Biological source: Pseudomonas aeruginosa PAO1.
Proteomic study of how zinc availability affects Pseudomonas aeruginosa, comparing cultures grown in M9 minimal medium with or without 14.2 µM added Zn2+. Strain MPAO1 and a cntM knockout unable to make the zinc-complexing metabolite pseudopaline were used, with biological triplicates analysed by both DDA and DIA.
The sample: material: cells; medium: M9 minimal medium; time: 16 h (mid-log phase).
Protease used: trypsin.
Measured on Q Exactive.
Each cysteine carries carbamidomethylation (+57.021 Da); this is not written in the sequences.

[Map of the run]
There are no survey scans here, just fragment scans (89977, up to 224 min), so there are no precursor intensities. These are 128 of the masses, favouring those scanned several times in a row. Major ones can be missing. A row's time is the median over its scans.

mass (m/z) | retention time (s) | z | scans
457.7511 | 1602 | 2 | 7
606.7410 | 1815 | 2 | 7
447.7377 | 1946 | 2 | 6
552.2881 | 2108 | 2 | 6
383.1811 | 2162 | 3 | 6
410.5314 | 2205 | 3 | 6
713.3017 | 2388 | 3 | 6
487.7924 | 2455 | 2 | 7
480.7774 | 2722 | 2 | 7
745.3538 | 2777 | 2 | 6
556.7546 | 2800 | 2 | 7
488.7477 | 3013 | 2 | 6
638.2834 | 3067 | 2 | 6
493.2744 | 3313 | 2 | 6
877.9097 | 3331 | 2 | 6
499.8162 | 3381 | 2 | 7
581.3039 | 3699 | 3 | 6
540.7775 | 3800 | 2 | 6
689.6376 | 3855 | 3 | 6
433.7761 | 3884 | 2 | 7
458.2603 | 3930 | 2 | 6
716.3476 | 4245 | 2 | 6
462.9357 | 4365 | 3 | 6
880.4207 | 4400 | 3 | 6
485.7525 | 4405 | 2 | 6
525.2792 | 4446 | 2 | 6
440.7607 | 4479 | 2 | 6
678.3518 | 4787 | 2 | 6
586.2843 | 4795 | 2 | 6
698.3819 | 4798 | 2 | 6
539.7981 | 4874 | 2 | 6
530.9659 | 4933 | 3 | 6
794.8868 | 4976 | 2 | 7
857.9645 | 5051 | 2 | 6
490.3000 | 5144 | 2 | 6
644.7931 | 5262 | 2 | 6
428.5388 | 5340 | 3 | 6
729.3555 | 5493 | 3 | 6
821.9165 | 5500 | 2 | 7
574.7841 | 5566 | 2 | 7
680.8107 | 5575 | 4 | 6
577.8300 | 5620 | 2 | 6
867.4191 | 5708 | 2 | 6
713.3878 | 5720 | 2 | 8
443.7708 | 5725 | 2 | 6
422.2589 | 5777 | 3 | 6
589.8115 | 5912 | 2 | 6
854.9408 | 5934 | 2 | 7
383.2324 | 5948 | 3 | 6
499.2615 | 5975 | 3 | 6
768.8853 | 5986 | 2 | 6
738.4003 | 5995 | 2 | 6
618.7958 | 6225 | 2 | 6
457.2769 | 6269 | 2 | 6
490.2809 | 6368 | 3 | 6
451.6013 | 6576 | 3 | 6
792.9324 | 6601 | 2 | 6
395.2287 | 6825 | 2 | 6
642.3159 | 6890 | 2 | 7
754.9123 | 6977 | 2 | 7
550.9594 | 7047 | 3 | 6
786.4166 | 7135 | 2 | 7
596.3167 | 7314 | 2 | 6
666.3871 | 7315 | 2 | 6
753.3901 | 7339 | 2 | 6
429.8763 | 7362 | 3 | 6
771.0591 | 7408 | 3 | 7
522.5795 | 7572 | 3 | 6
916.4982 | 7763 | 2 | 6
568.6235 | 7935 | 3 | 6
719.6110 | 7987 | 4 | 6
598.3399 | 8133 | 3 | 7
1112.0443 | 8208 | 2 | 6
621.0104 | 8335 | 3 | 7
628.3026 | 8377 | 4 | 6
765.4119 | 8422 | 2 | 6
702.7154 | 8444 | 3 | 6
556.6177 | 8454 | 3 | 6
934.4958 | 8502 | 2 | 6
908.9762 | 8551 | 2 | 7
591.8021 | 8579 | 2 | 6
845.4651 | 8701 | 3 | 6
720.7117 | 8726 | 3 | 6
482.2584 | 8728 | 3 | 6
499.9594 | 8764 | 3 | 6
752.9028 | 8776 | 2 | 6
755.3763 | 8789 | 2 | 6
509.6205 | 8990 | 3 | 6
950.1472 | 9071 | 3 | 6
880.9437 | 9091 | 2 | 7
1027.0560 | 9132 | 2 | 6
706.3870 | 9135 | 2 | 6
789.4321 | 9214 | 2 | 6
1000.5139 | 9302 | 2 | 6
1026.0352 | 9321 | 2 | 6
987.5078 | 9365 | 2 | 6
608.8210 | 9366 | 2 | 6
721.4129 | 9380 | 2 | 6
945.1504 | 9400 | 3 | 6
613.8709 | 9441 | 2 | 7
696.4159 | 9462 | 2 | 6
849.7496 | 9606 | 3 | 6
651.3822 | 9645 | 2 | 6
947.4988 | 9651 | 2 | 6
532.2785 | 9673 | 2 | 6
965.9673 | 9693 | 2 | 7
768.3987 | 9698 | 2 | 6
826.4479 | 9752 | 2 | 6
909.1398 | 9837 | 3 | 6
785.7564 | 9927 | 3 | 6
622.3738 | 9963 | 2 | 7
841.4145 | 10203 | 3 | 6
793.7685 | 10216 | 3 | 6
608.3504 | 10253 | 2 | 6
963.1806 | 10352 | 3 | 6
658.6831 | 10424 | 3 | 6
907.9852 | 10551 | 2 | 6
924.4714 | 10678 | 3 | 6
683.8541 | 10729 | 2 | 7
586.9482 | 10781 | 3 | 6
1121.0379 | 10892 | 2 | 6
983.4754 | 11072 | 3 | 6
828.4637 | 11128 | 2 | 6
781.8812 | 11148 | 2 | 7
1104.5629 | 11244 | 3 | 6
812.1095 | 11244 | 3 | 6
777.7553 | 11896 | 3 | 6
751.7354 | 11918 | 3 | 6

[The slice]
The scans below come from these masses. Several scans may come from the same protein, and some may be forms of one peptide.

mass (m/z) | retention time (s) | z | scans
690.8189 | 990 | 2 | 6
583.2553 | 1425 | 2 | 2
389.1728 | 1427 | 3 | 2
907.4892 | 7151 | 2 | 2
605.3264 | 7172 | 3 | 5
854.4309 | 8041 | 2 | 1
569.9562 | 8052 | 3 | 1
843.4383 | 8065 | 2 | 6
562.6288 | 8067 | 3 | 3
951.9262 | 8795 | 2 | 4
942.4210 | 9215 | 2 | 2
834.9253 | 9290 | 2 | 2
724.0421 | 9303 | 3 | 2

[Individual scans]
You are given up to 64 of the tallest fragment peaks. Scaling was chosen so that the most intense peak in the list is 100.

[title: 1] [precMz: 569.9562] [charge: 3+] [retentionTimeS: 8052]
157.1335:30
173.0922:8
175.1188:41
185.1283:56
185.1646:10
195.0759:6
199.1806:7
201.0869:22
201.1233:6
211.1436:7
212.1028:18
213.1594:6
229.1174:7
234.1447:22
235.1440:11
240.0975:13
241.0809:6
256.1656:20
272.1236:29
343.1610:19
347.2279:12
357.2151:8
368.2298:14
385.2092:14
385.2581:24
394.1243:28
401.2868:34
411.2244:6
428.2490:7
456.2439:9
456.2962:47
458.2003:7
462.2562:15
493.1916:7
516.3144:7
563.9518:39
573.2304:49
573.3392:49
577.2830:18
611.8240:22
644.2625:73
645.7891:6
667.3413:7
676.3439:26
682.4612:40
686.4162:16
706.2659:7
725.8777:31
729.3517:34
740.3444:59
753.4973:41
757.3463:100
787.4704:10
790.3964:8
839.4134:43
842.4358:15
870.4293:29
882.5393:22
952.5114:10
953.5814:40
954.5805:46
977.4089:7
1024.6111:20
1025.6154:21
Fragment matches: y1 175.12 | y3 401.29 | y4 516.31 | y5 573.34 | y6 686.42 | y7 787.47 | y13++ 676.34 | y14++ 725.88 | y15++ 790.40 | y13-H2O++ 667.34 | b2-H2O 240.10 | b2-NH3 241.08 | b7-NH3 706.27 | parent-H2O+++ 563.95
Ranked matches:
* QEVESAGPTTIGDLIR, carrying a sodium ion in place of a proton (+21.982 Da) at an undetermined site, probability 0.90

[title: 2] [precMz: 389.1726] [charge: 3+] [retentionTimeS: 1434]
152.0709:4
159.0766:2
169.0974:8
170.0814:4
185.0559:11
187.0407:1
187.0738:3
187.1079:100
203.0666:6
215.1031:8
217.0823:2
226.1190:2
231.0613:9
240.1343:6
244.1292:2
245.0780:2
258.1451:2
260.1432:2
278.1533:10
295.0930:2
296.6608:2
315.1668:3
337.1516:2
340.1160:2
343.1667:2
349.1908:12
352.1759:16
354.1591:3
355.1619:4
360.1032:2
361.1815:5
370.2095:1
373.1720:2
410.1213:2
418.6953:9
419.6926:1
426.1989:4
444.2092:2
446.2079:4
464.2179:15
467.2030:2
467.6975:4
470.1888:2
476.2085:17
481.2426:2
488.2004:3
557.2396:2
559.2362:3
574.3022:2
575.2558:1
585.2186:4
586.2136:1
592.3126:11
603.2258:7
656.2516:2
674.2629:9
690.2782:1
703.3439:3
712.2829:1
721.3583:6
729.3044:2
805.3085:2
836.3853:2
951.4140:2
Fragment matches: y2 278.15 | y3 349.19 | y4 464.22 | y5 592.31 | y5++ 296.66 | y6 721.36 | y6++ 361.18 | y7 836.39 | y7++ 418.70 | y8 951.41 | y8++ 476.21 | b2 215.10 | y2-H2O 260.14 | y4-H2O 446.21 | y5-H2O 574.30 | y6-H2O 703.34 | y6-H2O++ 352.18 | y8-H2O++ 467.20 | y8-NH3++ 467.70 | a2 187.11 | DD-CO internal 203.07 | DE-CO internal 217.08 | DD internal 231.06 | EK-H2O internal 240.13 | KD internal 244.13 | DE internal 245.08 | EK internal 258.15 | KDA internal 315.17 | DEK-H2O internal 355.16 | DDE internal 360.10 | DEK internal 373.17 | EKDA internal 444.21 | DDEK internal 488.20
Ranked matches:
* DVDDEKDAMK, probability 0.99

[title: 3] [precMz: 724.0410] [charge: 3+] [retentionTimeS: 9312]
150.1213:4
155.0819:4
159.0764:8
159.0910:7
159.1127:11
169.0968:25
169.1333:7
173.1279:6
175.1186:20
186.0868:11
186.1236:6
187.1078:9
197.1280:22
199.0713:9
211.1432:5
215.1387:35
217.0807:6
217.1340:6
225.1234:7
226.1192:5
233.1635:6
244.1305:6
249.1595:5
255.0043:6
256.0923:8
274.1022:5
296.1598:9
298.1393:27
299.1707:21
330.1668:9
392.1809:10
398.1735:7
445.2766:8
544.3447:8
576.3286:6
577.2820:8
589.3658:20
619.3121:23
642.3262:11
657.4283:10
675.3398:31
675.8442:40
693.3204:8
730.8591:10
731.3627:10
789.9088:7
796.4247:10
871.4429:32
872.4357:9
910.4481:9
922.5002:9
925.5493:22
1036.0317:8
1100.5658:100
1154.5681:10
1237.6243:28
Fragment matches: y1 175.12 | y5 589.37 | y10 1100.57 | y11 1237.62 | y11++ 619.31 | y14++ 789.91 | y15++ 871.44 | y18++ 1036.03 | b2 187.11 | y8-NH3 872.44 | b2-H2O 169.10 | b3-H2O 298.14 | a2 159.11 | NA internal 186.09 | TL-H2O internal 197.13 | SE-H2O internal 199.07 | TL internal 215.14 | SE internal 217.08 | SEL internal 330.17 | LYD internal 392.18
Ranked matches:
* VSELYDLIHPNANDTLTVR, probability 0.90

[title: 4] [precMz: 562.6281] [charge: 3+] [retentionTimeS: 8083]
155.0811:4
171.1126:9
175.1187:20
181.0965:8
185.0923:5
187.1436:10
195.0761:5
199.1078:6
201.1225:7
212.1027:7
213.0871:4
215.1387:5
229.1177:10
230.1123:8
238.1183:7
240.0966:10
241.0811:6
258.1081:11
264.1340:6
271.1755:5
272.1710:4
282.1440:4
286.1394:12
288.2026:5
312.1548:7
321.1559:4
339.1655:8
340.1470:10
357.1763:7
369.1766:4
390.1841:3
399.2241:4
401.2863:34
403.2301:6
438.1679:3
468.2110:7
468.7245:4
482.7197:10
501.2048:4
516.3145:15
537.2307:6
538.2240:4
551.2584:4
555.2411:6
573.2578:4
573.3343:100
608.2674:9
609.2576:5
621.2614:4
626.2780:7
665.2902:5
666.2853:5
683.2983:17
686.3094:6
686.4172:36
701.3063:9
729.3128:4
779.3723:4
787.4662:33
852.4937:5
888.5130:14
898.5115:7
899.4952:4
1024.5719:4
Against scan 1, this peptide measures about 21.98 Da lighter. Shared peaks include scan 1's y1, y3, y4, y5, y6 and y7.
Fragment matches: y1 175.12 | y2 288.20 | y3 401.29 | y4 516.31 | y5 573.33 | y6 686.42 | y7 787.47 | y8 888.51 | b2 258.11 | b3 357.18 | b7 701.31 | y2-NH3 271.18 | y10-H2O 1024.57 | b2-H2O 240.10 | b2-NH3 241.08 | b3-H2O 339.17 | b3-NH3 340.15 | b4-H2O 468.21 | b5-H2O 555.24 | b6-H2O 626.28 | b7-H2O 683.30 | a2 230.11 | GP internal 155.08 | IG internal 171.11 | PT-H2O internal 181.10 | TI-CO internal 187.14 | PT internal 199.11 | EV-CO internal 201.12 | TI internal 215.14 | EV internal 229.12 | IGD internal 286.14 | IGDL internal 399.22
Ranked matches:
* QEVESAGPTTIGDLIR, probability 0.99

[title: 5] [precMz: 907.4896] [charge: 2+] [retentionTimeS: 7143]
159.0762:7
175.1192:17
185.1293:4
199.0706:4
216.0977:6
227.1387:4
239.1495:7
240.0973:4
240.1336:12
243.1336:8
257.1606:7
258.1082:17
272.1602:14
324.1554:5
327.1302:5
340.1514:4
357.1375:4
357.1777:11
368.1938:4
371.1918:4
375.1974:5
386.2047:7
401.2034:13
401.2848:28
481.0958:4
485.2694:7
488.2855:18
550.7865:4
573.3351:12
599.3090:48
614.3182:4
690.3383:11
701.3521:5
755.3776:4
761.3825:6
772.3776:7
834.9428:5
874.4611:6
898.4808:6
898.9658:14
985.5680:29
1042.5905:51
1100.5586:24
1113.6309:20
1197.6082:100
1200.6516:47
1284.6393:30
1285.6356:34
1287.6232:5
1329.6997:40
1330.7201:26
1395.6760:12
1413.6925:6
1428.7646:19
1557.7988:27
Against scan 4, the neutral mass is about 128.10 Da heavier. The peaks in common include scan 4's y1, y3 and y5. Shifted by that mass: that scan's b2 to 386.20 (b3 here), b3 to 485.27 (b4 here).
Fragment matches: y1 175.12 | y3 401.28 | y5 573.34 | y9 985.57 | y10 1042.59 | y11 1113.63 | y12 1200.65 | y13 1329.70 | y14 1428.76 | y15 1557.80 | b2 257.16 | b3 386.20 | b4 485.27 | b5 614.32 | b6 701.35 | b7 772.38 | b14 1413.69 | b2-H2O 239.15 | b2-NH3 240.13 | b3-H2O 368.19 | b14-H2O 1395.68 | b15-NH3++ 755.38 | parent-H2O++ 898.48 | parent-NH3++ 898.97 | SAG internal 216.10 | QE-H2O internal 240.10 | QE internal 258.11 | QEV internal 357.18
Ranked matches:
* KQEVESAGPTTIGDLIR, probability 0.99
Likely interfering peptide: SALEQSPPELASDIAER (2+), giving b2 159.08 | b3 272.16 | y3 375.20 | b4 401.20 | y4 488.29 | y6 690.34 | y7 761.38 | y8 874.46 | y10 1100.56 | y11 1197.61 | y12 1284.64

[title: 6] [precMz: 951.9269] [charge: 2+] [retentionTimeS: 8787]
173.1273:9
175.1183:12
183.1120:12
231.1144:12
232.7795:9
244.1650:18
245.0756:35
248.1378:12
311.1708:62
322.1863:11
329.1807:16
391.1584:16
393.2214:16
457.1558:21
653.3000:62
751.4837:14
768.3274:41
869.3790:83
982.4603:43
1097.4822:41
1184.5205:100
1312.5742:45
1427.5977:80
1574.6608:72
Fragment matches: no assignments
Ranked matches: no reliable match

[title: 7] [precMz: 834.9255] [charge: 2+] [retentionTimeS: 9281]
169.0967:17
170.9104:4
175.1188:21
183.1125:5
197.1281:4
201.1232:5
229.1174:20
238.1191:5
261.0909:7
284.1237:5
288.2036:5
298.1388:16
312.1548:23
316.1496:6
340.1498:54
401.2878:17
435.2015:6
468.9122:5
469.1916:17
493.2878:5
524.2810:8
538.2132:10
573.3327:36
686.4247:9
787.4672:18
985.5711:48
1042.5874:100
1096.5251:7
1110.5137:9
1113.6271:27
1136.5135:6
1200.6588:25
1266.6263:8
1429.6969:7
Relative to scan 4, this peptide measures about 17.03 Da lighter. The peaks in common include scan 4's y1, y2, y3, y5, y6 and y7. Moved by the same mass: scan 4's b3 to 340.15.
Fragment matches: y1 175.12 | y2 288.20 | y3 401.29 | y5 573.33 | y6 686.42 | y7 787.47 | y9 985.57 | y9++ 493.29 | y10 1042.59 | y11 1113.63 | y12 1200.66 | b3 340.15 | b4 469.19 | b11 1096.53 | b5-H2O 538.21 | b12-NH3 1136.51 | a3 312.15 | EV-CO internal 201.12 | EV internal 229.12 | VES-H2O internal 298.14 | VES internal 316.15
Ranked matches:
* [-17.0265]-QEVESAGPTTIGDLIR, probability 0.99

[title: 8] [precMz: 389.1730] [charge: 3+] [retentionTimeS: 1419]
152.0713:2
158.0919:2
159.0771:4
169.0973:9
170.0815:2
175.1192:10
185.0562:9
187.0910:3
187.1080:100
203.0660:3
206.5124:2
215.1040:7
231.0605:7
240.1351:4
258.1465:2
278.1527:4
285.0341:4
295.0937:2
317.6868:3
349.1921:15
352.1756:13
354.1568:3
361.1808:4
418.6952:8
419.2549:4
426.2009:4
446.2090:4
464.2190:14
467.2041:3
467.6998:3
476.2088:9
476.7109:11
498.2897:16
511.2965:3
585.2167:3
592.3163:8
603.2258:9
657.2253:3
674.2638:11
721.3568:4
Same precursor as scan 2 and at about the same time. The peaks in common include scan 2's y2, y3, y4, y5, y6, y6++, y7++ and y8++.
Fragment matches: y2 278.15 | y3 349.19 | y4 464.22 | y5 592.32 | y6 721.36 | y6++ 361.18 | y7++ 418.70 | y8++ 476.21 | b2 215.10 | y4-H2O 446.21 | y6-H2O++ 352.18 | y8-H2O++ 467.20 | y8-NH3++ 467.70 | a2 187.11 | DD-CO internal 203.07 | DD internal 231.06 | EK-H2O internal 240.14 | EK internal 258.15 | y8++ isotope 476.71
Ranked matches:
* DVDDEKDAMK, probability 0.99

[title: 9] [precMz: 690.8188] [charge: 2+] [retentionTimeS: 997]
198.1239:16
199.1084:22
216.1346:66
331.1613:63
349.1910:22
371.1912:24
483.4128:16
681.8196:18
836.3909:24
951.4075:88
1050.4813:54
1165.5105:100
Against scan 2, this peptide measures about 215.13 Da heavier. Shared peaks include scan 2's y3, y7 and y8.
Fragment matches: y3 349.19 | y7 836.39 | y8 951.41 | y9 1050.48 | y10 1165.51 | b2 216.13 | b3 331.16 | b2-H2O 198.12 | b2-NH3 199.11 | parent-H2O++ 681.82
Ranked matches:
* SKDVDDEKDAMK, probability 0.90

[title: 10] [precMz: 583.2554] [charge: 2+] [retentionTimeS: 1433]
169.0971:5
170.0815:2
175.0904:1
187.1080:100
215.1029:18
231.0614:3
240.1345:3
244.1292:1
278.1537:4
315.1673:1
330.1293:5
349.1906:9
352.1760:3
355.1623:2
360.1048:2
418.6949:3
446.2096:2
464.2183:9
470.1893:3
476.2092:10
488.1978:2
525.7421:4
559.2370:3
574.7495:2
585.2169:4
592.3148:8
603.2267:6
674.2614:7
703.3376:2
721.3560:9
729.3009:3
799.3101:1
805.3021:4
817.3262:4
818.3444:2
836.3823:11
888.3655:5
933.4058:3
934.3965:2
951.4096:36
The same neutral mass as scan 2, at another charge and at about the same time. Shared peaks include scan 2's y3, y4, y5, y6, y7, y7++, y8 and y8++.
Fragment matches: y2 278.15 | y3 349.19 | y4 464.22 | y5 592.31 | y6 721.36 | y7 836.38 | y7++ 418.69 | y8 951.41 | y8++ 476.21 | y9++ 525.74 | b2 215.10 | b3 330.13 | b7 817.33 | b8 888.37 | y4-H2O 446.21 | y6-H2O++ 352.18 | y8-H2O 933.41 | b7-H2O 799.31 | a2 187.11 | DD internal 231.06 | KD internal 244.13 | KDA internal 315.17 | DDE internal 360.10 | DDEK internal 488.20
Ranked matches:
* DVDDEKDAMK, probability 0.99

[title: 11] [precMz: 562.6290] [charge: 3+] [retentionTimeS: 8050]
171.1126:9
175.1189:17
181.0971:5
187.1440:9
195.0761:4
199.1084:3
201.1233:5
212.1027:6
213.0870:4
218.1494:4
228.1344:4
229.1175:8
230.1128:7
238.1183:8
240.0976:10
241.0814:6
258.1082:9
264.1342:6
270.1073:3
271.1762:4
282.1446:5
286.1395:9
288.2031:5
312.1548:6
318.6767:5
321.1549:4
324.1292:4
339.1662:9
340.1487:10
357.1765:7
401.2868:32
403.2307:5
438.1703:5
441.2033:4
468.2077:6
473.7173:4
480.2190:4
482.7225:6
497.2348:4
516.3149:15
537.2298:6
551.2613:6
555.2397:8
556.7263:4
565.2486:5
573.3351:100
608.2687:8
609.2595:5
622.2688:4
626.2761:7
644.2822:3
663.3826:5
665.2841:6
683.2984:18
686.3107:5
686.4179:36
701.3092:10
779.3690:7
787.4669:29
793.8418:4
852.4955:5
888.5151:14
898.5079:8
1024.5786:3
The same precursor as scan 4. Recurring here: scan 4's y1, y2, y3, y4, y5, y6, y7 and y8.
Fragment matches: y1 175.12 | y2 288.20 | y3 401.29 | y4 516.31 | y5 573.34 | y6 686.42 | y7 787.47 | y8 888.52 | b2 258.11 | b3 357.18 | b6 644.28 | b7 701.31 | y2-NH3 271.18 | y10-H2O 1024.58 | b2-H2O 240.10 | b2-NH3 241.08 | b3-H2O 339.17 | b3-NH3 340.15 | b4-H2O 468.21 | b5-H2O 555.24 | b6-H2O 626.28 | b7-H2O 683.30 | a2 230.11 | IG internal 171.11 | PT-H2O internal 181.10 | PT internal 199.11 | EV-CO internal 201.12 | EV internal 229.12 | IGD internal 286.14
Ranked matches:
* QEVESAGPTTIGDLIR, probability 0.99

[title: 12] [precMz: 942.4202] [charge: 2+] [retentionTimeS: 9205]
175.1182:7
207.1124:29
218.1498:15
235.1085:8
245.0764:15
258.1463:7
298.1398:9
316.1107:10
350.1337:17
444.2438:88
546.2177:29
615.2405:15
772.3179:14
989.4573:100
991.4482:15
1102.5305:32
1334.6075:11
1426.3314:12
Fragment matches: y2 218.15 | y4 444.24 | y9 989.46 | y10 1102.53 | y12 1334.61 | b2 235.11 | b3 350.13 | a2 207.11 | DE internal 245.08 | PEA internal 298.14 | DEA internal 316.11 | PFADD internal 546.22
Ranked matches:
* SFDEATMLPFADDPEAK, probability 0.90

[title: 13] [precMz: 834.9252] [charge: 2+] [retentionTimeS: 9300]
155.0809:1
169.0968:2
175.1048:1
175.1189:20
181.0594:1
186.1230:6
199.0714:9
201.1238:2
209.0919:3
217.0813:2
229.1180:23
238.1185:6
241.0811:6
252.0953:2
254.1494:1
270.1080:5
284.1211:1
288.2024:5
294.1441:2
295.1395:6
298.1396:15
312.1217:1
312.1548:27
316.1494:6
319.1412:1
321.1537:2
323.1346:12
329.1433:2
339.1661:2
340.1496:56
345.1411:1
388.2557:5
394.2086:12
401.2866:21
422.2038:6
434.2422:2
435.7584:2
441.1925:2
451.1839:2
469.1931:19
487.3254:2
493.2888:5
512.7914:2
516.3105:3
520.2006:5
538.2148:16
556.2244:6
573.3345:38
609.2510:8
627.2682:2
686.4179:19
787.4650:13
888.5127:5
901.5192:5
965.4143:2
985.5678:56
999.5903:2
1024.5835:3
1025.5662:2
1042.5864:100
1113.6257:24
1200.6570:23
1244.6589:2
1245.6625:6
Same precursor as scan 7 and at about the same time. Shared peaks include that scan's y5, y6, y7, y9, y9++, y10, y11 and y12.
Fragment matches: y1 175.12 | y2 288.20 | y3 401.29 | y4 516.31 | y5 573.33 | y6 686.42 | y7 787.47 | y8 888.51 | y9 985.57 | y9++ 493.29 | y10 1042.59 | y11 1113.63 | y12 1200.66 | b2 241.08 | b3 340.15 | b4 469.19 | b5 556.22 | y8-H2O++ 435.76 | y10-H2O 1024.58 | y10-NH3 1025.57 | y10-H2O++ 512.79 | b4-H2O 451.18 | b5-H2O 538.21 | b6-H2O 609.25 | b10-H2O 965.41 | a3 312.15 | GP internal 155.08 | ES-H2O internal 199.07 | EV-CO internal 201.12 | ES internal 217.08 | EV internal 229.12 | VES-H2O internal 298.14 | VES internal 316.15 | ESAG internal 345.14
Ranked matches:
* [-17.0265]-QEVESAGPTTIGDLIR, probability 0.99

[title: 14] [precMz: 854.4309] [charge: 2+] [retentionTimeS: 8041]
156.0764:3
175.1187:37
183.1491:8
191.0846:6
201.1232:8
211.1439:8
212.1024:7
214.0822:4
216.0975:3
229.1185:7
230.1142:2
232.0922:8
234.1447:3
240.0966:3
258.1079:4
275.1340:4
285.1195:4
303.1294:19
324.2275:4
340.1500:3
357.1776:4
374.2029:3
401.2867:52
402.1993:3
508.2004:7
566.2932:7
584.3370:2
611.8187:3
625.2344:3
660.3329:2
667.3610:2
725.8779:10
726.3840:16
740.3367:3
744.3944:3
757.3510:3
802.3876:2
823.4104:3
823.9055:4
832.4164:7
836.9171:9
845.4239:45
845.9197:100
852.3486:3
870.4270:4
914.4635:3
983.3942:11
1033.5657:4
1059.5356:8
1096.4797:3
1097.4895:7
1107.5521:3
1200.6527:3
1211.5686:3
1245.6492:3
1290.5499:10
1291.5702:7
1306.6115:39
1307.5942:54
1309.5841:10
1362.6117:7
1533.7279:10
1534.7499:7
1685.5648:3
Fragment matches: no assignments
Ranked matches: not identified

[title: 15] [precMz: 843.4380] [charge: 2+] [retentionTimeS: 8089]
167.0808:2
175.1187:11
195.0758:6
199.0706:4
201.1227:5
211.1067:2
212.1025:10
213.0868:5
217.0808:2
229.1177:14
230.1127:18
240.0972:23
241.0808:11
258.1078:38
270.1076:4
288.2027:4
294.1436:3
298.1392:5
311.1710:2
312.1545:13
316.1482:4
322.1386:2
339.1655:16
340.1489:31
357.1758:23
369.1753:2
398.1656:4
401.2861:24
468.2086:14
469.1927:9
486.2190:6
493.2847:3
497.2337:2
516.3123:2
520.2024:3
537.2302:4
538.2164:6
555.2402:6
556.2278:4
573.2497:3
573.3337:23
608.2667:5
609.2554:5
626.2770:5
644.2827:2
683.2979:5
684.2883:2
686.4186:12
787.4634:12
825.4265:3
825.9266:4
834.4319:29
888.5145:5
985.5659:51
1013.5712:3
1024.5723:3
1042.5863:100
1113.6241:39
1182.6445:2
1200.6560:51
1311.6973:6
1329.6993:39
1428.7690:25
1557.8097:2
Same neutral mass as scan 4, in a different charge state and at about the same time. Recurring here: that scan's y1, y2, y3, y4, y5, y6, y7 and y8.
Fragment matches: y1 175.12 | y2 288.20 | y3 401.29 | y4 516.31 | y5 573.33 | y6 686.42 | y7 787.46 | y8 888.51 | y9 985.57 | y9++ 493.28 | y10 1042.59 | y11 1113.62 | y12 1200.66 | y13 1329.70 | y14 1428.77 | y15 1557.81 | b2 258.11 | b3 357.18 | b4 486.22 | b5 573.25 | b6 644.28 | y10-H2O 1024.57 | y12-H2O 1182.64 | y13-H2O 1311.70 | b2-H2O 240.10 | b2-NH3 241.08 | b3-H2O 339.17 | b3-NH3 340.15 | b4-H2O 468.21 | b4-NH3 469.19 | b5-H2O 555.24 | b5-NH3 556.23 | b6-H2O 626.28 | b7-H2O 683.30 | b7-NH3 684.29 | a2 230.11 | parent-H2O++ 834.43 | ES-H2O internal 199.07 | EV-CO internal 201.12 | EV-H2O internal 211.11 | ES internal 217.08 | EV internal 229.12 | VES-H2O internal 298.14 | VES internal 316.15
Ranked matches:
* QEVESAGPTTIGDLIR, probability 0.99

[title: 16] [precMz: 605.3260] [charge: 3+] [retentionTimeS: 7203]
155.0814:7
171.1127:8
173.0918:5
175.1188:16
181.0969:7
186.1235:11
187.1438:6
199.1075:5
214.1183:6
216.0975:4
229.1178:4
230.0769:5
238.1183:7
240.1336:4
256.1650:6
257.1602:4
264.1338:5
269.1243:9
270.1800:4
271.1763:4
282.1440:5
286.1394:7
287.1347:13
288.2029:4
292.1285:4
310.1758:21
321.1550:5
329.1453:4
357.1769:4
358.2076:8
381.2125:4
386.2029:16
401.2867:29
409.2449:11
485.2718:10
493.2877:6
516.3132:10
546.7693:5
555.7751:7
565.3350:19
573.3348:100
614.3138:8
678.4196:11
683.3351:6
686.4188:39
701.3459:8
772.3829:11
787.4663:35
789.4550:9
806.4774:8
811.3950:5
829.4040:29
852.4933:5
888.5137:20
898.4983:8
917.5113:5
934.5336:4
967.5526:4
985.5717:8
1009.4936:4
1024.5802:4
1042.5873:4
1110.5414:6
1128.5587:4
The same neutral mass as scan 5, at another charge. Shared peaks include that scan's b5, b6, b7, y1, y3, y5, y9 and y10.
Fragment matches: y1 175.12 | y2 288.20 | y3 401.29 | y4 516.31 | y5 573.33 | y6 686.42 | y7 787.47 | y8 888.51 | y9 985.57 | y9++ 493.29 | y10 1042.59 | b2 257.16 | b3 386.20 | b4 485.27 | b5 614.31 | b6 701.35 | b7 772.38 | b8 829.40 | b11 1128.56 | y2-NH3 271.18 | y9-H2O 967.55 | y10-H2O 1024.58 | b2-NH3 240.13 | b6-H2O 683.34 | b8-H2O 811.40 | b10-H2O 1009.49 | b11-H2O 1110.54 | b11-H2O++ 555.78 | a3 358.21 | GP internal 155.08 | IG internal 171.11 | PT-H2O internal 181.10 | PT internal 199.11 | SAG internal 216.10 | EV internal 229.12 | IGD internal 286.14 | QEV internal 357.18
Ranked matches:
* KQEVESAGPTTIGDLIR, probability 0.99
Likely interfering peptide: ATNVVDNYQQLGVVYK (3+), giving b2 173.09 | b3 287.13 | y2 310.18 | y3 409.24 | y5 565.34 | y6 678.42 | y7 806.48 | y8 934.53

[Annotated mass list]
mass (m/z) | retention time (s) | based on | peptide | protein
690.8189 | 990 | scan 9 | SKDVDDEKDAMK | rpsA
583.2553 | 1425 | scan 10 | DVDDEKDAMK | rpsA
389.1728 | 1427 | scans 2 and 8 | DVDDEKDAMK | rpsA
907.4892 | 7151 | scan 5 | KQEVESAGPTTIGDLIR | rpsA
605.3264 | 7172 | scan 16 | KQEVESAGPTTIGDLIR | rpsA
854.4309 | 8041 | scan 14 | not assigned | -
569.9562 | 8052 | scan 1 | QEVESAGPTTIGDLIR with a sodium ion in place of a proton (+21.982 Da) (unlocalised) | rpsA
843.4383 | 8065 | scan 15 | QEVESAGPTTIGDLIR | rpsA
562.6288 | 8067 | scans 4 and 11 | QEVESAGPTTIGDLIR | rpsA
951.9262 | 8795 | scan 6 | not assigned | -
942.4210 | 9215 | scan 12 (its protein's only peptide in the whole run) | SFDEATMLPFADDPEAK | ccoQ1 (rests on one peptide)
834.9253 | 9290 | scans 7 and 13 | [-17.0265]-QEVESAGPTTIGDLIR | rpsA
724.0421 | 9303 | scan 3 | VSELYDLIHPNANDTLTVR | Probable antioxidant protein (Q9HYF6)

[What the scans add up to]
- Scans 1, 2, 4, 5, 7, 8, 9, 10, 11, 13, 15 and 16: 4 peptides of Small ribosomal subunit protein bS1 (rpsA, Q9HZ71). These scans cover residues 521-532 and 536-552 of its 559 residues.